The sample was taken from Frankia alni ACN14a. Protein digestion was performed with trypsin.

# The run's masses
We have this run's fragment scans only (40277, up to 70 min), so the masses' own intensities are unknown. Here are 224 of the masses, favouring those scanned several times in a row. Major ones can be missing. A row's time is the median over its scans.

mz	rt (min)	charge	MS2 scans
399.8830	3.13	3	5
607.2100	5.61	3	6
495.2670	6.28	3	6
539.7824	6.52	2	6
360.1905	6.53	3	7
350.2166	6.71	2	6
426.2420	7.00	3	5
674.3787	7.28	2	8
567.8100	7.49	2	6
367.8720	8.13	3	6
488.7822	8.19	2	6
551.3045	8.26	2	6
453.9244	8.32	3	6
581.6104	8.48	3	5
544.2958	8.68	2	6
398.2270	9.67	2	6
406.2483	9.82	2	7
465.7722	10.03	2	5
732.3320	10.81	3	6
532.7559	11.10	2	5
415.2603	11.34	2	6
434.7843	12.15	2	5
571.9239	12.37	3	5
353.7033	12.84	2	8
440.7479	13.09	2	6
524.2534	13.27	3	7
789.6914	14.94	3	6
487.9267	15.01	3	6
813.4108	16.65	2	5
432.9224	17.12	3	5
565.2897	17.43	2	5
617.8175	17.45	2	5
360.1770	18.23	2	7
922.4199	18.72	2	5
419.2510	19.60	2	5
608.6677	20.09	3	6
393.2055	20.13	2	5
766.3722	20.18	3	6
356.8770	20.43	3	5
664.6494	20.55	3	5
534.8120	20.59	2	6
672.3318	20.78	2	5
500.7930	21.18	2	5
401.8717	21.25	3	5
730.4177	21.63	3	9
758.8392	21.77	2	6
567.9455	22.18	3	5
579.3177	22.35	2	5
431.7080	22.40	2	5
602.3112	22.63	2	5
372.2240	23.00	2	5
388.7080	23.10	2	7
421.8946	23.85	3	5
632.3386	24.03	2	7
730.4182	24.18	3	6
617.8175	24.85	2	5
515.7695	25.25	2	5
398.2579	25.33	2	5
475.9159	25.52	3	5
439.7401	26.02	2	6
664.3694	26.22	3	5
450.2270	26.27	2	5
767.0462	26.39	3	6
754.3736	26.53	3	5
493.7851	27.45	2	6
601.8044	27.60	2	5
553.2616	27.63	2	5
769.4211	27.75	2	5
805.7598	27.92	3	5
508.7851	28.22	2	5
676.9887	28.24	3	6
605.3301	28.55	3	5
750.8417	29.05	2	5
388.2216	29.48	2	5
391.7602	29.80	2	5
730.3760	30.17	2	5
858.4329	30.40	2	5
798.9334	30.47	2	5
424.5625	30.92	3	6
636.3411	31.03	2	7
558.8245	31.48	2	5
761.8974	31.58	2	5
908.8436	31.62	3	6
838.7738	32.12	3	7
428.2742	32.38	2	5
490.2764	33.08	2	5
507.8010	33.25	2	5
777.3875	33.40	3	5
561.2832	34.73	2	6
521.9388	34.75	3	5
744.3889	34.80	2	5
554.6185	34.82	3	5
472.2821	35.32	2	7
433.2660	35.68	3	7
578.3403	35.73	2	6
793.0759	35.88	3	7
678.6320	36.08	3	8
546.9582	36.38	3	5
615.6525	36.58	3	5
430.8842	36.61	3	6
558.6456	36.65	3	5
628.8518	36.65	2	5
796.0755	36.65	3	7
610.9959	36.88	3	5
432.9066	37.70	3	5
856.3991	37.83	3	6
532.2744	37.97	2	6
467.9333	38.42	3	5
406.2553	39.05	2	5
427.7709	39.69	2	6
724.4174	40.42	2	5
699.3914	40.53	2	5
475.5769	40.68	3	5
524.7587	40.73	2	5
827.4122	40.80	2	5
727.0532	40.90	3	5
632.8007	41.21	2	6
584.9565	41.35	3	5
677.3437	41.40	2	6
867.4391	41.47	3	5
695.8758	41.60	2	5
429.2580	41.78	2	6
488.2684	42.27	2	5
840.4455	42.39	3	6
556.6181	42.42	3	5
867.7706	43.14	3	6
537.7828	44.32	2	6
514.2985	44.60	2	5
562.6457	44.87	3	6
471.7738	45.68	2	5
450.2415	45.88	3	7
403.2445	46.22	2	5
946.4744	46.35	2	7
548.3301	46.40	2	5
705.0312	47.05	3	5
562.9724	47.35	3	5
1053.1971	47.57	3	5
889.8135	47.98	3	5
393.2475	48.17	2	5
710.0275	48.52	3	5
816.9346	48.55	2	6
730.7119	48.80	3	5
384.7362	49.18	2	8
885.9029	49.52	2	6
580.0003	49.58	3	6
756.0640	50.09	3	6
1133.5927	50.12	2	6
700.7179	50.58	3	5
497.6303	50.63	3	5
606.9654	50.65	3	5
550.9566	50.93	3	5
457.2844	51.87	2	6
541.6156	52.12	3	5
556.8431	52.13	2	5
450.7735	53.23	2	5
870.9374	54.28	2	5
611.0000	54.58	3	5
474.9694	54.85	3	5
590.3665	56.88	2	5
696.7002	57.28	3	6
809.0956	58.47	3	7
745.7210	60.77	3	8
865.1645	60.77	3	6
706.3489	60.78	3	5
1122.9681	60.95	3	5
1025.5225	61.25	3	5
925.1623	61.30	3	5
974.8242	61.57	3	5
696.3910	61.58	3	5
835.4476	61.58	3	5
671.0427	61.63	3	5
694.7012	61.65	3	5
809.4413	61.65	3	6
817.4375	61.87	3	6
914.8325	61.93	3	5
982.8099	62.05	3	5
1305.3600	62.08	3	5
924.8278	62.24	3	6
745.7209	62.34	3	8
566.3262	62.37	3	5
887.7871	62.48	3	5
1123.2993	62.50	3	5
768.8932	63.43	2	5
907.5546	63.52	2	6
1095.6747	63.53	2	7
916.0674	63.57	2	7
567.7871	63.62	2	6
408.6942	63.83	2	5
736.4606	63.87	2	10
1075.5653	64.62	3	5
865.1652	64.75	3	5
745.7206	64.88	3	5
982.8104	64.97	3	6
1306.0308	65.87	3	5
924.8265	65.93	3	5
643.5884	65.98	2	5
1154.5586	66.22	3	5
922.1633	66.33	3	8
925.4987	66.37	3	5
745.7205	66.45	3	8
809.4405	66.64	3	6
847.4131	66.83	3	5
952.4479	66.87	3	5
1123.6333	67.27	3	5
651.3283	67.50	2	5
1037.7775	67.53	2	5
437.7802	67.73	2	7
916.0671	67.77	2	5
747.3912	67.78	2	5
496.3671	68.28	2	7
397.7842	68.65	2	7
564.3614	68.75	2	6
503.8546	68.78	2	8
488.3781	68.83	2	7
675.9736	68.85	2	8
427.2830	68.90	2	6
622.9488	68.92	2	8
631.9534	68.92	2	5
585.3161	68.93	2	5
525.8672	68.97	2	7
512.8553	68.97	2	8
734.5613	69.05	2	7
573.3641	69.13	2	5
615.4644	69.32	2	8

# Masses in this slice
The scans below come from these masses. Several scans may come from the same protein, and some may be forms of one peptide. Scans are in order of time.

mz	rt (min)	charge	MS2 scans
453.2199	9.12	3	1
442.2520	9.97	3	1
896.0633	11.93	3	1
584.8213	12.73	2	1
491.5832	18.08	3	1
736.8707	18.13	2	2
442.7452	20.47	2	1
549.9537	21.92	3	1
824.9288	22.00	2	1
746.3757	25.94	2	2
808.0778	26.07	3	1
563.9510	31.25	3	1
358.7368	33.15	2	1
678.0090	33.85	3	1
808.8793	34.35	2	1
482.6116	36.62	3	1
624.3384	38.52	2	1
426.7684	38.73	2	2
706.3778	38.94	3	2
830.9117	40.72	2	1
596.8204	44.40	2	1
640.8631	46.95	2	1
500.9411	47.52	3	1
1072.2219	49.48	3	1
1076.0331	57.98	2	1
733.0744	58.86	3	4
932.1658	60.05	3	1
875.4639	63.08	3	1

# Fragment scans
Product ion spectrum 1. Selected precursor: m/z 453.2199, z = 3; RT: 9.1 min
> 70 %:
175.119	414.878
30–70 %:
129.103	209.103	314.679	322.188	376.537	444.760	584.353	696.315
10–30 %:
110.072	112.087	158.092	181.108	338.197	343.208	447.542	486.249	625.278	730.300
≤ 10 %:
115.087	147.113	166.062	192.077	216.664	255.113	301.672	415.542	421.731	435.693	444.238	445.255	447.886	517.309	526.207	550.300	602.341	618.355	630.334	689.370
Proposed peptides:
- DDREVDREPAR, probability 0.99
Protein: (2,3-dihydroxybenzoyl)adenylate synthase (2, 3-dihydroxybenzoate-AMP ligase Dihydroxybenzoic acid-activating enzyme) (FRAAL4648, Q0RGU6)
Assignments: imm(R-NH3) (112.09) | y1-NH3 (158.09) | y1 (175.12) | y5^2 (314.68) | y3 (343.21) | y9^3 (376.54) | y10^3 (414.88) | y7^2 (421.73) | prec-NH3^3 (447.54) | y8^2 (486.25) | b6 (730.30)

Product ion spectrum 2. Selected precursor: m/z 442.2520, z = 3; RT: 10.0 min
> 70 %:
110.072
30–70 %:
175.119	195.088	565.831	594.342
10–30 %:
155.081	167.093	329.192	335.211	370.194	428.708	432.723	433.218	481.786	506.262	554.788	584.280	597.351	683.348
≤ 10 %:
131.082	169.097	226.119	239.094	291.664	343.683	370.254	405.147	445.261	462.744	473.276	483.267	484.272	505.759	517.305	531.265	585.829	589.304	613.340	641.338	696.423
Proposed peptides:
- HGPAPALVHGGRR, probability 0.90
Protein: (2,3-dihydroxybenzoyl)adenylate synthase (2, 3-dihydroxybenzoate-AMP ligase Dihydroxybenzoic acid-activating enzyme) (FRAAL4648, Q0RGU6)
Assignments: imm(H) (110.07) | GP internal (155.08) | a2 (167.09) | PA internal (169.10) | y1 (175.12) | b2 (195.09) | GPA internal (226.12) | y5^2 (291.66) | y4 (445.26) | y9-NH3^2 (473.28) | y9^2 (481.79) | y10^2 (517.31) | b6 (531.27) | y11^2 (565.83) | y12-NH3^2 (585.83) | y12^2 (594.34)

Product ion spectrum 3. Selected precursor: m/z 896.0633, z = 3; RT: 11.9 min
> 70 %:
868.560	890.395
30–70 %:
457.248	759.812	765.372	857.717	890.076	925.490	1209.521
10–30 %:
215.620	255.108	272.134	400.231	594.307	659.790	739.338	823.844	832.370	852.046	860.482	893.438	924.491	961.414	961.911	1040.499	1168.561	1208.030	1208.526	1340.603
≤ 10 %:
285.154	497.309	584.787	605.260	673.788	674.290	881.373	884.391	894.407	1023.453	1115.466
Proposed peptides:
- DRPSTAHEEGEHGDQFQGNHGPAGR, probability 0.99
Protein: (2,3-dihydroxybenzoyl)adenylate synthase (2, 3-dihydroxybenzoate-AMP ligase Dihydroxybenzoic acid-activating enzyme) (FRAAL4648, Q0RGU6)
Assignments: b2-NH3 (255.11) | b2 (272.13) | y4 (400.23) | y5 (457.25) | y11^2 (584.79) | y6 (594.31) | b11^2 (605.26) | b12^2 (673.79) | b12^2 M+1 (674.29) | y14^2 (739.34) | b14^2 (759.81) | b7 (765.37) | b15^2 (823.84) | y16^2 (832.37) | y24^3 (857.72) | prec-H2O^3 (890.08) | prec-NH3^3 (890.40) | y9 (893.44) | b8 (894.41) | b17^2 (961.41) | b17^2 M+1 (961.91) | b9 (1023.45) | y10 (1040.50) | b20^2 (1115.47) | y11 (1168.56) | y23^2 (1208.03) | y23^2 M+1 (1208.53) | b11 (1209.52) | y13 (1340.60)

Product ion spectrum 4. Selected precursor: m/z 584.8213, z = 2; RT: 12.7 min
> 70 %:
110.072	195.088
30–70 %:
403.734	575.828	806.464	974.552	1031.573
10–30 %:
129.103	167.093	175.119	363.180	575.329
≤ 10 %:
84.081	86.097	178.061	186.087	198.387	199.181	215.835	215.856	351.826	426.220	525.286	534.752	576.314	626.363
Relative to scan 2, this peptide measures about 156.11 Da lighter. The peaks in common include scan 2's b2 and y1. Shifted by that mass, divided by the ion's charge: that scan's y9^2 to 403.73 (y8^2 here).
Proposed peptides:
- HGPAPALVHGGR, probability 0.99
Protein: (2,3-dihydroxybenzoyl)adenylate synthase (2, 3-dihydroxybenzoate-AMP ligase Dihydroxybenzoic acid-activating enzyme) (FRAAL4648, Q0RGU6)
Assignments: imm(L/I) (86.10) | imm(H) (110.07) | a2 (167.09) | y1 (175.12) | b2 (195.09) | b4 (363.18) | y8^2 (403.73) | y4 (426.22) | y5 (525.29) | PALVHG internal (575.33) | prec-NH3^2 (576.31) | y8 (806.46) | y10 (974.55) | y11 (1031.57)

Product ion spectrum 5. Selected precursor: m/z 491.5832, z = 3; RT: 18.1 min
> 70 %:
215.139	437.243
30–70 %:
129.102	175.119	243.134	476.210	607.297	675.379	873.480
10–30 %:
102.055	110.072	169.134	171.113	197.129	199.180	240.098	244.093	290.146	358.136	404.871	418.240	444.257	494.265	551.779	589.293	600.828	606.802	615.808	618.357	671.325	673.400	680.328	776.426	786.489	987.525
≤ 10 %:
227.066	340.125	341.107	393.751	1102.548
Proposed peptides:
- LEQDNPTGSIKDR, probability 0.99
Protein: O-phosphoserine sulfhydrylase (cysM, Q0RQL8)
Assignments: imm(E) (102.06) | y1 (175.12) | a2 (215.14) | b2 (243.13) | QD internal (244.09) | y2 (290.15) | QDN internal (358.14) | y3 (418.24) | y8^2 (437.24) | y9^2 (494.27) | y10^2 (551.78) | y11-H2O^2 (606.80) | y11-NH3^2 (607.30) | y11^2 (615.81) | y5 (618.36) | y12-H2O^2 (671.33) | y6 (675.38) | y12^2 (680.33) | y7 (776.43) | y8 (873.48) | y9 (987.53) | y10 (1102.55)

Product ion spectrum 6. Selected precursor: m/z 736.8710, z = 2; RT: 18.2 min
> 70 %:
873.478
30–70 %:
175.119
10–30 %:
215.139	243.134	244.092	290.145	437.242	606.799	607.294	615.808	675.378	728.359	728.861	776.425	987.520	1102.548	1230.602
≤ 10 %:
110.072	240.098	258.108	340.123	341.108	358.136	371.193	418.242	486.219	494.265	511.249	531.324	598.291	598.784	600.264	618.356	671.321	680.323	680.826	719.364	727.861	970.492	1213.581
Same neutral mass as scan 5, at another charge and at about the same time. Recurring here: that scan's y7, y8, y8^2, y9, y9^2, y10, y11^2 and y12^2.
Proposed peptides:
- LEQDNPTGSIKDR, probability 0.99
Protein: O-phosphoserine sulfhydrylase (cysM, Q0RQL8)
Assignments: y1 (175.12) | a2 (215.14) | EQ-H2O internal (240.10) | b2 (243.13) | QD internal (244.09) | EQ internal (258.11) | y2 (290.15) | QDN internal (358.14) | b3 (371.19) | y3 (418.24) | y8^2 (437.24) | b4 (486.22) | y9^2 (494.27) | y4 (531.32) | b5 (600.26) | y11-H2O^2 (606.80) | y11-NH3^2 (607.29) | y11^2 (615.81) | y5 (618.36) | y12-H2O^2 (671.32) | y6 (675.38) | y12^2 (680.32) | y12^2 M+1 (680.83) | prec-H2O^2 (727.86) | prec-NH3^2 (728.36) | prec-NH3^2 M+1 (728.86) | y7 (776.43) | y8 (873.48) | y9-NH3 (970.49) | y9 (987.52) | y10 (1102.55) | y11-NH3 (1213.58) | y11 (1230.60)

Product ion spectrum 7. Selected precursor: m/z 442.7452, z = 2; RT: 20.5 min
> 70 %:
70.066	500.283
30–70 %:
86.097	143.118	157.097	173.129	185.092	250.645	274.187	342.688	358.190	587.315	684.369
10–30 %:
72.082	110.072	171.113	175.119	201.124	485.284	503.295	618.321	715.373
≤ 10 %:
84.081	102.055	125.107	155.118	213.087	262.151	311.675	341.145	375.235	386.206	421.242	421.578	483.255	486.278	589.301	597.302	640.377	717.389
Proposed peptides:
- LSPSPEVR, probability 0.99
Protein: O-phosphoserine sulfhydrylase (cysM, Q0RQL8)
Assignments: imm(P) (70.07) | imm(V) (72.08) | imm(L/I) (86.10) | imm(E) (102.06) | SP-CO internal (157.10) | a2 (173.13) | y1 (175.12) | SP internal (185.09) | b2 (201.12) | y4^2 (250.65) | y2 (274.19) | y6^2 (342.69) | y7^2 (386.21) | y4-NH3 (483.26) | y4 (500.28) | y5 (587.32) | y6 (684.37)
Probably co-isolated: AVPDQISR, 2+, precursor 443.24. Ions: b2 (171.11) | y2 (262.15) | y3 (375.24) | y4 (503.30) | y5 (618.32) | y6 (715.37)

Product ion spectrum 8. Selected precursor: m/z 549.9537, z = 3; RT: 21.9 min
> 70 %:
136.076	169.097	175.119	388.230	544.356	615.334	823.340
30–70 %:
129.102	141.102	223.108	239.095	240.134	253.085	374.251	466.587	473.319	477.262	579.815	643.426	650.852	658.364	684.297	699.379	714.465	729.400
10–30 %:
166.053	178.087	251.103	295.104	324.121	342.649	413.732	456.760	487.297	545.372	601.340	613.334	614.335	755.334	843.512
Proposed peptides:
- YSPAAGGSNEAVAVAKR, probability 0.99
Protein: O-phosphoserine sulfhydrylase (cysM, Q0RQL8)
Assignments: imm(Y) (136.08) | PA-CO internal (141.10) | PA internal (169.10) | y1 (175.12) | a2 (223.11) | PAA internal (240.13) | b2 (251.10) | y3 (374.25) | y15^3 (466.59) | y4 (473.32) | y5 (544.36) | y12^2 (579.82) | y13^2 (615.33) | y6 (643.43) | y14^2 (650.85) | y15^2 (699.38) | y7 (714.47) | y8 (843.51)

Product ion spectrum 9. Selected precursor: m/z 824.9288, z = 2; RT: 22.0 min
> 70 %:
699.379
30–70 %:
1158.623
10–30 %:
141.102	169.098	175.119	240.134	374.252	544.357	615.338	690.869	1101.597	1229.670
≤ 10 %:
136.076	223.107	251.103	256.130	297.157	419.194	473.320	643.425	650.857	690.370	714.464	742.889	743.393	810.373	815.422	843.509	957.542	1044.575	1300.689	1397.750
Proposed peptides:
- YSPAAGGSNEAVAVAKR with an M+1 precursor, probability 0.99
Protein: O-phosphoserine sulfhydrylase (cysM, Q0RQL8)
Assignments: imm(Y) (136.08) | PA-CO internal (141.10) | PA internal (169.10) | y1 (175.12) | a2 (223.11) | PAA internal (240.13) | b2 (251.10) | SPA internal (256.13) | PAAG internal (297.16) | y3 (374.25) | b4 (419.19) | y4 (473.32) | y5 (544.36) | y13^2 (615.34) | y6 (643.43) | y14^2 (650.86) | y15-H2O^2 (690.37) | y15-NH3^2 (690.87) | y15^2 (699.38) | y7 (714.46) | y16^2 (742.89) | y16^2 M+1 (743.39) | prec-H2O^2 (815.42) | y8 (843.51) | y9 (957.54) | y10 (1044.58) | y11 (1101.60) | y12 (1158.62) | y13 (1229.67) | y14 (1300.69) | y15 (1397.75)

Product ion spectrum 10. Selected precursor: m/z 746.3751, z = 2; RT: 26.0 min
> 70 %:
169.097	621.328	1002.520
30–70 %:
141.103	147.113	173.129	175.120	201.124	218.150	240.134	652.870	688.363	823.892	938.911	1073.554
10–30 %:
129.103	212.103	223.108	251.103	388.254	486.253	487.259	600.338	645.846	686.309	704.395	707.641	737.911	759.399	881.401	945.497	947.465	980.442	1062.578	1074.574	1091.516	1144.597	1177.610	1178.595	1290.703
Against scan 8, the neutral mass is about 156.10 Da lighter. Recurring here: that scan's b2. Moved by the same mass, divided by the ion's charge: scan 8's y3 to 218.15 (y2 here), y5 to 388.25 (y4 here), y15^2 to 621.33 (y14^2 here).
Proposed peptides:
- YSPAAGGSNEAVAVAK, probability 0.99
Protein: O-phosphoserine sulfhydrylase (cysM, Q0RQL8)
Assignments: y1-H2O (129.10) | y1 (147.11) | y2-NH3 (201.12) | y2 (218.15) | a2 (223.11) | PAA internal (240.13) | b2 (251.10) | y4 (388.25) | y14^2 (621.33) | y10 (945.50) | y11 (1002.52) | y12 (1073.55) | y13 (1144.60)

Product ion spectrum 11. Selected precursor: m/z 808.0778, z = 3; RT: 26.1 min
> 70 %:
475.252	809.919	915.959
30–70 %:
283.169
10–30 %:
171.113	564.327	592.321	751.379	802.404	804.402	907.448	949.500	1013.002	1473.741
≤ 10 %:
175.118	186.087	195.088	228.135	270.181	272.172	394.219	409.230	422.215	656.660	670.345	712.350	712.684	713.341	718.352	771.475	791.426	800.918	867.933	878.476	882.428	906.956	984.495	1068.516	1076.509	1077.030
Proposed peptides:
- AVVQGHPDPLSGTVDAPTDRHPR, probability 0.99
Protein: Pseudouridine synthase (rluD, Q0RNM8)
Assignments: b2 (171.11) | y1 (175.12) | QG internal (186.09) | GH internal (195.09) | VQ internal (228.14) | b3 (270.18) | y2 (272.17) | y4^2 (283.17) | y3 (409.23) | VQGH internal (422.22) | y8^2 (475.25) | a6 (564.33) | b6 (592.32) | y20^3 (718.35) | y21^3 (751.38) | y15-H2O^2 (800.92) | prec-NH3^3 (802.40) | b8 (804.40) | y15^2 (809.92) | y17-H2O^2 (906.96) | y17-NH3^2 (907.45) | y17^2 (915.96) | y8 (949.50) | y18^2 (984.50) | y19^2 (1013.00) | y20-NH3^2 (1068.52) | y20^2 (1077.03) | b15 (1473.74)

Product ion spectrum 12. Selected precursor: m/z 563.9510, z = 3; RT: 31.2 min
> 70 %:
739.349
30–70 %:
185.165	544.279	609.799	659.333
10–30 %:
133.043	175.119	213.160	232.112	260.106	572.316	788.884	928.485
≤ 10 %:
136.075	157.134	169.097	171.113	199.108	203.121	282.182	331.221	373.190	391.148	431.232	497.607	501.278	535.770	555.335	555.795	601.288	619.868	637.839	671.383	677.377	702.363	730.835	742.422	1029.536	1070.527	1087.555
Proposed peptides:
- LVC(cam)VMPENTSVERR, probability 0.99
Protein: O-phosphoserine sulfhydrylase (cysM, Q0RQL8)
Assignments: imm(C(cam)) (133.04) | y1 (175.12) | a2 (185.17) | b2 (213.16) | VC(cam)-CO internal (232.11) | VC(cam) internal (260.11) | y2 (331.22) | b3 (373.19) | C(cam)VM internal (391.15) | y7^2 (431.23) | y9-NH3^2 (535.77) | y9^2 (544.28) | y10-NH3^2 (601.29) | y10^2 (609.80) | y11^2 (659.33) | y12-NH3^2 (730.84) | y12^2 (739.35) | y13^2 (788.88) | y9-NH3 (1070.53) | y9 (1087.56)

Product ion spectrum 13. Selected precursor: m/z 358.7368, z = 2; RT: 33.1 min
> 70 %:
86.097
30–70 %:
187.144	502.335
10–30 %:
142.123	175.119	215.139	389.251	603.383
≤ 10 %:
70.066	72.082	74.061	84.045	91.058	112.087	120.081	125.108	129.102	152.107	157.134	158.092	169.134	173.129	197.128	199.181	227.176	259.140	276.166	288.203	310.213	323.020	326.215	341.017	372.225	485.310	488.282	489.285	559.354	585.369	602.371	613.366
Proposed peptides:
- LLSGKAK, probability 0.75
Protein: Tannase/feruloyl esterase family alpha/beta hydrolase (FRAAL0325, Q0RTU7), if the peptide is right
Assignments: imm(L/I) (86.10) | y1-H2O (129.10) | a2 (199.18) | b2 (227.18) | y6-H2O (585.37) | y6 (603.38)

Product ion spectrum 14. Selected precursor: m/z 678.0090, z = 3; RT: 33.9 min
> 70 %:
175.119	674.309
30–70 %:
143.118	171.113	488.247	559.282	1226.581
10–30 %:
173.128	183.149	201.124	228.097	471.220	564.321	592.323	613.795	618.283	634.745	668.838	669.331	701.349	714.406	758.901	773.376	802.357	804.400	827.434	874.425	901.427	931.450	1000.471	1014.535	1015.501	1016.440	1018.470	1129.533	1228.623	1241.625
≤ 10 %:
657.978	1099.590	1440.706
Relative to scan 11, this peptide measures about 390.21 Da lighter. Shared peaks include that scan's b2, b6, b8 and y1. Moved by the same mass: that scan's y8 to 559.28 (y5 here).
Proposed peptides:
- AVVQGHPDPLSGTVDAPTDR, probability 0.99
Protein: Pseudouridine synthase (rluD, Q0RNM8)
Assignments: a2 (143.12) | b2 (171.11) | LS-CO internal (173.13) | y1 (175.12) | LS internal (201.12) | y4-NH3 (471.22) | y4 (488.25) | y5 (559.28) | a6 (564.32) | b6 (592.32) | y6 (674.31) | y7 (773.38) | b8 (804.40) | y8 (874.43) | y9 (931.45) | y10-H2O (1000.47) | b10 (1014.54) | y10 (1018.47) | y12 (1228.62) | b13-H2O (1241.63) | y14 (1440.71)

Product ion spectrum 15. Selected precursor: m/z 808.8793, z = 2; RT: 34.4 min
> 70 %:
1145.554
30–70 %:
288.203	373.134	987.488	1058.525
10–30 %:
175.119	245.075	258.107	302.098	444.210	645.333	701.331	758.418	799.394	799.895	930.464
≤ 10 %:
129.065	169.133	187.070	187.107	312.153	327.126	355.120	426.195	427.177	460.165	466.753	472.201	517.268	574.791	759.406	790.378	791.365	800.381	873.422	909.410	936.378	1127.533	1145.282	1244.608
Proposed peptides:
- AGEDVSAGGDLGAGGDLR, probability 0.99
Protein: Pseudouridine synthase (rluD, Q0RNM8)
Assignments: b2 (129.07) | y1 (175.12) | GE internal (187.07) | VS internal (187.11) | ED internal (245.08) | b3 (258.11) | y2 (288.20) | GED internal (302.10) | b4-H2O (355.12) | b4 (373.13) | a5 (444.21) | b5 (472.20) | y5 (517.27) | y7 (645.33) | y8 (758.42) | prec-NH3^2 (800.38) | y10 (930.46) | y11 (987.49) | y12 (1058.53) | y13-H2O (1127.53) | y13 (1145.55) | y14 (1244.61)

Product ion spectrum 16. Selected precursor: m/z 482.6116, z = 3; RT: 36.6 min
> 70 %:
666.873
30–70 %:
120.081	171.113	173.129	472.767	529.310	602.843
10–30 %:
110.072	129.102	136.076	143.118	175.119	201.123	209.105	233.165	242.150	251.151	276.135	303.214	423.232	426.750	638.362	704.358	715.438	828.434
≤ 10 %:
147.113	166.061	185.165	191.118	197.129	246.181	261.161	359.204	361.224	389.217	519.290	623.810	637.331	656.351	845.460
Proposed peptides:
- IGAFLVTAGTRPSR, probability 0.99
Protein: (2,3-dihydroxybenzoyl)adenylate synthase (2, 3-dihydroxybenzoate-AMP ligase Dihydroxybenzoic acid-activating enzyme) (FRAAL4648, Q0RGU6)
Assignments: imm(F) (120.08) | a2 (143.12) | b2 (171.11) | VT-CO internal (173.13) | y1 (175.12) | VT internal (201.12) | FL-CO internal (233.17) | b3 (242.15) | FL internal (261.16) | GAF internal (276.14) | y3 (359.20) | a4 (361.22) | b4 (389.22) | y8^2 (423.23) | y9^2 (472.77) | y10^2 (529.31) | y11^2 (602.84) | y12^2 (638.36) | y6-NH3 (656.35) | y13^2 (666.87) | y8-NH3 (828.43) | y8 (845.46)

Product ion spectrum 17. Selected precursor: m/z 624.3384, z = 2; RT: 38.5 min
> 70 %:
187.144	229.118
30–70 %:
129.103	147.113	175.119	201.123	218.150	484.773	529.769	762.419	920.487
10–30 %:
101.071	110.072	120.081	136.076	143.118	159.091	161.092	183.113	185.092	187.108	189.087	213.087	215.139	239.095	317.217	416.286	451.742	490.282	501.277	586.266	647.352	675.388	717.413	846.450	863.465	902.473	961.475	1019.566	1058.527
Proposed peptides:
- LDVGTSGAMVVAK, probability 0.99
Protein: Pseudouridine synthase (rluD, Q0RNM8)
Assignments: y1-H2O (129.10) | y1 (147.11) | TS-CO internal (161.09) | TS internal (189.09) | a2 (201.12) | y2 (218.15) | b2 (229.12) | y3 (317.22) | y4 (416.29) | y10-H2O^2 (451.74) | y11-H2O^2 (501.28) | y7 (675.39) | y8 (762.42) | y9 (863.47) | y10-H2O (902.47) | y10 (920.49)

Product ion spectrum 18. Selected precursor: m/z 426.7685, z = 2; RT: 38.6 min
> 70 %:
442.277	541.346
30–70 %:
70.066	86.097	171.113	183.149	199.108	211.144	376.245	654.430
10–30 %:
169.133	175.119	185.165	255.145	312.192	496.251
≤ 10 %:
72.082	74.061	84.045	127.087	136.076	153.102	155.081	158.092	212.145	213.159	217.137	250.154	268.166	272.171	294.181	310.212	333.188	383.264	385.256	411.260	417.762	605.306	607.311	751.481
Proposed peptides:
- TPLVGLPR, probability 0.99
Protein: O-phosphoserine sulfhydrylase (cysM, Q0RQL8)
Assignments: imm(P) (70.07) | imm(V) (72.08) | a1 (74.06) | imm(L/I) (86.10) | y1-NH3 (158.09) | a2 (171.11) | y1 (175.12) | PL-CO internal (183.15) | LV-CO internal (185.17) | b2 (199.11) | PL internal (211.14) | LV internal (213.16) | y2-NH3 (255.15) | GLP internal (268.17) | y2 (272.17) | b3-H2O (294.18) | PLV internal (310.21) | b3 (312.19) | y7^2 (376.25) | a4 (383.26) | y3 (385.26) | b4 (411.26) | prec-H2O^2 (417.76) | y4 (442.28) | y5 (541.35) | y6 (654.43) | y7 (751.48)

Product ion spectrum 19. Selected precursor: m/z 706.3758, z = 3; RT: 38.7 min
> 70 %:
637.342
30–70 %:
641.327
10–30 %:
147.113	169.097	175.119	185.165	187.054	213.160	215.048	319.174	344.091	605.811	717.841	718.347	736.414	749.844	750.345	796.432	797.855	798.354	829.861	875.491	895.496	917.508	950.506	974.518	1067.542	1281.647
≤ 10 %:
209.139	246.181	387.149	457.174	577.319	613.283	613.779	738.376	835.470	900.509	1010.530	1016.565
Proposed peptides: unknown

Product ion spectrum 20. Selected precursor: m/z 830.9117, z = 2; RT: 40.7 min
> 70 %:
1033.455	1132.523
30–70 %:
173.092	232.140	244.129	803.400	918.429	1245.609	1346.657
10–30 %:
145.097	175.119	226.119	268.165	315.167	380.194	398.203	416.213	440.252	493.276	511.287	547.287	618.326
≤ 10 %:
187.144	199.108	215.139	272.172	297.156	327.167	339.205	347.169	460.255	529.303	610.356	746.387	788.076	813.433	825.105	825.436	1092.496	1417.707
Proposed peptides:
- TAAATLVDDGQASLDGR, probability 0.99
Protein: Pseudouridine synthase (rluD, Q0RNM8)
Assignments: a2 (145.10) | b2 (173.09) | y1 (175.12) | TL-CO internal (187.14) | TL internal (215.14) | b3-H2O (226.12) | y2 (232.14) | b3 (244.13) | b4-H2O (297.16) | b4 (315.17) | y3 (347.17) | b5-H2O (398.20) | b5 (416.21) | y4 (460.26) | b6-H2O (511.29) | b6 (529.30) | y5 (547.29) | b7-H2O (610.36) | y6 (618.33) | y7 (746.39) | y8 (803.40) | y9 (918.43) | y10 (1033.46) | y11 (1132.52) | y12 (1245.61) | y13 (1346.66) | y14 (1417.71)

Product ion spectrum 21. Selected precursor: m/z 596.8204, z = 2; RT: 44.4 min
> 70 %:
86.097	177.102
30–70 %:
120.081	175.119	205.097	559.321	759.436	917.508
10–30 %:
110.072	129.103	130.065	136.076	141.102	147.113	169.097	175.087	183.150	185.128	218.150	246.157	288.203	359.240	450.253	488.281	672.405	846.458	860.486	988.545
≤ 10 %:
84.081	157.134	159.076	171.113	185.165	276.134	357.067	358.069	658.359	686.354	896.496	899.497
Proposed peptides:
- GFAGTSIAEIAR, probability 0.99
Protein: TetR family transcriptional regulator (FRAAL1261, Q0RR98)
Assignments: imm(L/I) (86.10) | imm(F) (120.08) | IA-CO internal (157.13) | GT internal (159.08) | y1 (175.12) | a2 (177.10) | IA internal (185.13) | b2 (205.10) | y2 (246.16) | b3 (276.13) | y3 (359.24) | y9-H2O^2 (450.25) | y4 (488.28) | y5 (559.32) | y6 (672.41) | y7 (759.44) | y8 (860.49) | y9-H2O (899.50) | y9 (917.51) | y10 (988.55)

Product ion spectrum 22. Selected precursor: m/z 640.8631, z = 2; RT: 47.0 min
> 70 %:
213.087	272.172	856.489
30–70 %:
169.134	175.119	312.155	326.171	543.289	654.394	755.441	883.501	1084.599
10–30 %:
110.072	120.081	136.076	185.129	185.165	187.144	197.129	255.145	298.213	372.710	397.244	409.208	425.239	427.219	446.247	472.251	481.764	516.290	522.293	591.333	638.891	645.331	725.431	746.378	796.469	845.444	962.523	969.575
Proposed peptides:
- VPDITIVAAEPR, probability 0.99
Protein: O-phosphoserine sulfhydrylase (cysM, Q0RQL8)
Assignments: a2 (169.13) | y1 (175.12) | b2 (197.13) | PD internal (213.09) | y2-NH3 (255.15) | y2 (272.17) | b3 (312.16) | PDI internal (326.17) | a4 (397.24) | b4 (425.24) | PDIT internal (427.22) | y4 (472.25) | y5 (543.29) | y11^2 (591.33) | y7 (755.44) | y8 (856.49) | y9 (969.58) | y10 (1084.60)

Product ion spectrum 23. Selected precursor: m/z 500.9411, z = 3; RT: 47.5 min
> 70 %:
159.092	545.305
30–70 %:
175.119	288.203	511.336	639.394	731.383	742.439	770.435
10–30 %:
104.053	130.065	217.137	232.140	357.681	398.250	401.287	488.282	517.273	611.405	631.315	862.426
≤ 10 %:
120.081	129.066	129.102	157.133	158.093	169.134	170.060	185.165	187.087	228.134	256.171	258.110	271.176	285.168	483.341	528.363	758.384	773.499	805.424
Proposed peptides:
- RQLLQMWGAEIR, probability 0.99
Protein: O-phosphoserine sulfhydrylase (cysM, Q0RQL8)
Assignments: imm(M) (104.05) | GA internal (129.07) | y1-NH3 (158.09) | imm(W) (159.09) | y1 (175.12) | b4^2 (256.17) | GAE internal (258.11) | y2-NH3 (271.18) | b2 (285.17) | y2 (288.20) | y6-NH3^2 (357.68) | b3 (398.25) | a4 (483.34) | y4 (488.28) | b4 (511.34) | y5 (545.31) | b5 (639.39) | y6 (731.38) | a6 (742.44) | b6 (770.44) | y7 (862.43)

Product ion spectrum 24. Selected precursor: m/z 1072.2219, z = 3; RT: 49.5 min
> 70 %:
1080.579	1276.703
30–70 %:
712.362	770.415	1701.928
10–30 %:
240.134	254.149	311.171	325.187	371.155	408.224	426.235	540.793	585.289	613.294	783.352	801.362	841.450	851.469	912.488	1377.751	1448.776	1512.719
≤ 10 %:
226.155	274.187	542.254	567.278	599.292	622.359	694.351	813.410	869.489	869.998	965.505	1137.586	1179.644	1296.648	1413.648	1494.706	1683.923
Proposed peptides: not identified

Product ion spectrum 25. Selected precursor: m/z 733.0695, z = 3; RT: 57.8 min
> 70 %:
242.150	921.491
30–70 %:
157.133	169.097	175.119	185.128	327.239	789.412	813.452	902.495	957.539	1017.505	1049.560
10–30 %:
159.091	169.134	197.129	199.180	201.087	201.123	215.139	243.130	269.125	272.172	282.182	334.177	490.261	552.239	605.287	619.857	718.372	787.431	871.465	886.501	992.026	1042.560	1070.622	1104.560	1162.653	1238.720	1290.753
Proposed peptides:
- IAGLPGNPADKLFLALDSVER with an M+1 precursor, probability 0.75
- IAGLPGN(deam)PADKLFLALDSVER, probability 0.05
The extra dalton could be deamidation or an isotope peak.
Protein: TetR family transcriptional regulator (FRAAL1261, Q0RR98), if the peptide is right
Assignments (first sequence): a2 (157.13) | PA internal (169.10) | y1 (175.12) | b2 (185.13) | b3 (242.15) | PGN internal (269.13) | y4 (490.26) | PGNPAD internal (552.24) | y5 (605.29) | y6 (718.37) | y14^2 (787.43) | y7 (789.41) | y8 (902.50) | y17^2 (921.49) | y9 (1049.56) | y10 (1162.65) | y11 (1290.75)

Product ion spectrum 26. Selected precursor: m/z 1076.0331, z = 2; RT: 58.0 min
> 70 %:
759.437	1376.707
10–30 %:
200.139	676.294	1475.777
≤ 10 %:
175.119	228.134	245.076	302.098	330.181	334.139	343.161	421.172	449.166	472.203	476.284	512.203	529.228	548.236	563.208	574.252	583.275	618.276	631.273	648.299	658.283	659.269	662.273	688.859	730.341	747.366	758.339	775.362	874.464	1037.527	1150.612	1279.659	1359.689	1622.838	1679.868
Proposed peptides:
- NIDEGFVPELYDPSVLTSR, probability 0.99
Protein: O-phosphoserine sulfhydrylase (cysM, Q0RQL8)
Assignments: y1 (175.12) | a2 (200.14) | b2 (228.13) | DE internal (245.08) | DEG internal (302.10) | EGF internal (334.14) | b3 (343.16) | DEGF internal (449.17) | b4 (472.20) | y4 (476.28) | b5-NH3 (512.20) | b5 (529.23) | PELYD internal (618.28) | a6 (648.30) | b6-H2O (658.28) | b6-NH3 (659.27) | b6 (676.29) | y12^2 (688.86) | a7 (747.37) | b7-NH3 (758.34) | y7 (759.44) | b7 (775.36) | y8 (874.46) | y9 (1037.53) | y10 (1150.61) | y11 (1279.66) | y12-NH3 (1359.69) | y12 (1376.71) | y13 (1475.78) | y14 (1622.84) | y15 (1679.87)

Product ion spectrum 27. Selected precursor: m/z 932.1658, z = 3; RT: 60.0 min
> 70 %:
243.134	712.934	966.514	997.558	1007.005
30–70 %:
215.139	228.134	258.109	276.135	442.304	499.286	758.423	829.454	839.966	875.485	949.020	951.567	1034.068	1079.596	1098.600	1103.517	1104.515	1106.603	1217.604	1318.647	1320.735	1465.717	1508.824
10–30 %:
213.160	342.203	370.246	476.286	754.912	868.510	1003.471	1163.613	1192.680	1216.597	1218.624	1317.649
Proposed peptides:
- ELVQEEGIFAGISTGAILHAALAQAER, probability 0.99
Protein: O-phosphoserine sulfhydrylase (cysM, Q0RQL8)
Assignments: LV internal (213.16) | a2 (215.14) | VQ internal (228.13) | b2 (243.13) | QE internal (258.11) | FAG internal (276.14) | b3 (342.20) | y15^2 (754.91) | y7 (758.42) | y8 (829.45) | y17^2 (839.97) | y18^2 (875.49) | y19^2 (949.02) | y9 (966.51) | y21^2 (1034.07) | y10 (1079.60) | y22^2 (1098.60) | y11 (1192.68) | y24-NH3^2 (1218.62) | y13 (1320.74) | y15 (1508.82)

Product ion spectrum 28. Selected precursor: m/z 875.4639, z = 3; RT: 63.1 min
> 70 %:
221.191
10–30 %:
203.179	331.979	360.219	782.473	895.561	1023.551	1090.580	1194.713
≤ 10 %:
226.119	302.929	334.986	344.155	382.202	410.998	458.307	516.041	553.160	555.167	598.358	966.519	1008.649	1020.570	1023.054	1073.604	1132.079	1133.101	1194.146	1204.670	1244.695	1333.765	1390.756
Proposed peptides: unassigned

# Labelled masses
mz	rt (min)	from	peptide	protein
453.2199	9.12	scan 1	DDREVDREPAR	(2,3-dihydroxybenzoyl)adenylate synthase (2, 3-dihydroxybenzoate-AMP ligase Dihydroxybenzoic acid-activating enzyme) (Q0RGU6)
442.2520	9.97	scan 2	HGPAPALVHGGRR	(2,3-dihydroxybenzoyl)adenylate synthase (2, 3-dihydroxybenzoate-AMP ligase Dihydroxybenzoic acid-activating enzyme) (Q0RGU6)
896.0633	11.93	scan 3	DRPSTAHEEGEHGDQFQGNHGPAGR	(2,3-dihydroxybenzoyl)adenylate synthase (2, 3-dihydroxybenzoate-AMP ligase Dihydroxybenzoic acid-activating enzyme) (Q0RGU6)
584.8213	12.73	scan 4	HGPAPALVHGGR	(2,3-dihydroxybenzoyl)adenylate synthase (2, 3-dihydroxybenzoate-AMP ligase Dihydroxybenzoic acid-activating enzyme) (Q0RGU6)
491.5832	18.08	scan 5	LEQDNPTGSIKDR	cysM
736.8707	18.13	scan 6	LEQDNPTGSIKDR	cysM
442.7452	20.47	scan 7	LSPSPEVR	cysM
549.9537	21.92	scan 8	YSPAAGGSNEAVAVAKR	cysM
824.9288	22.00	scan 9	YSPAAGGSNEAVAVAKR with an M+1 precursor	cysM
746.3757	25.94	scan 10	YSPAAGGSNEAVAVAK	cysM
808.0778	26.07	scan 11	AVVQGHPDPLSGTVDAPTDRHPR	rluD
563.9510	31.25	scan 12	LVC(cam)VMPENTSVERR	cysM
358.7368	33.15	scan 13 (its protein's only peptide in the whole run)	LLSGKAK (uncertain)	Tannase/feruloyl esterase family alpha/beta hydrolase (Q0RTU7), if the peptide is right (rests on one peptide)
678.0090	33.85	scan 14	AVVQGHPDPLSGTVDAPTDR	rluD
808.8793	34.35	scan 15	AGEDVSAGGDLGAGGDLR	rluD
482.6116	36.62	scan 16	IGAFLVTAGTRPSR	(2,3-dihydroxybenzoyl)adenylate synthase (2, 3-dihydroxybenzoate-AMP ligase Dihydroxybenzoic acid-activating enzyme) (Q0RGU6)
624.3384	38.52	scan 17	LDVGTSGAMVVAK	rluD
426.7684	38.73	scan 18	TPLVGLPR	cysM
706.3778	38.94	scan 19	unlabelled	-
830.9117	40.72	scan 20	TAAATLVDDGQASLDGR	rluD
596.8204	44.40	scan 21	GFAGTSIAEIAR	TetR family transcriptional regulator (Q0RR98)
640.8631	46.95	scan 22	VPDITIVAAEPR	cysM
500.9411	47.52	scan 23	RQLLQMWGAEIR	cysM
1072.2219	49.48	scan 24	unlabelled	-
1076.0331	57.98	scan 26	NIDEGFVPELYDPSVLTSR	cysM
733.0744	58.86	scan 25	IAGLPGNPADKLFLALDSVER with an M+1 precursor (uncertain)	TetR family transcriptional regulator (Q0RR98), if the peptide is right
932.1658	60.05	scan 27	ELVQEEGIFAGISTGAILHAALAQAER	cysM
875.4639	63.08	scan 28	unlabelled	-

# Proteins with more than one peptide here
- Scans 1, 2, 3, 4 and 16: 5 peptides of (2,3-dihydroxybenzoyl)adenylate synthase (2, 3-dihydroxybenzoate-AMP ligase Dihydroxybenzoic acid-activating enzyme) (FRAAL4648, Q0RGU6). These scans cover residues 38-50, 473-486, 533-557 and 563-573 of its 577 residues.
- Scans 5, 6, 7, 8, 9, 10, 12, 18, 22, 23, 26 and 27: 10 peptides of O-phosphoserine sulfhydrylase (cysM, Q0RQL8). These scans cover residues 13-28, 33-45, 89-130, 192-203, 213-231 and 245-271 of its 315 residues.
- Scans 11, 14, 15, 17 and 20: 5 peptides of Pseudouridine synthase (rluD, Q0RNM8). These scans cover residues 4-21, 47-63, 155-167 and 190-212 of its 325 residues.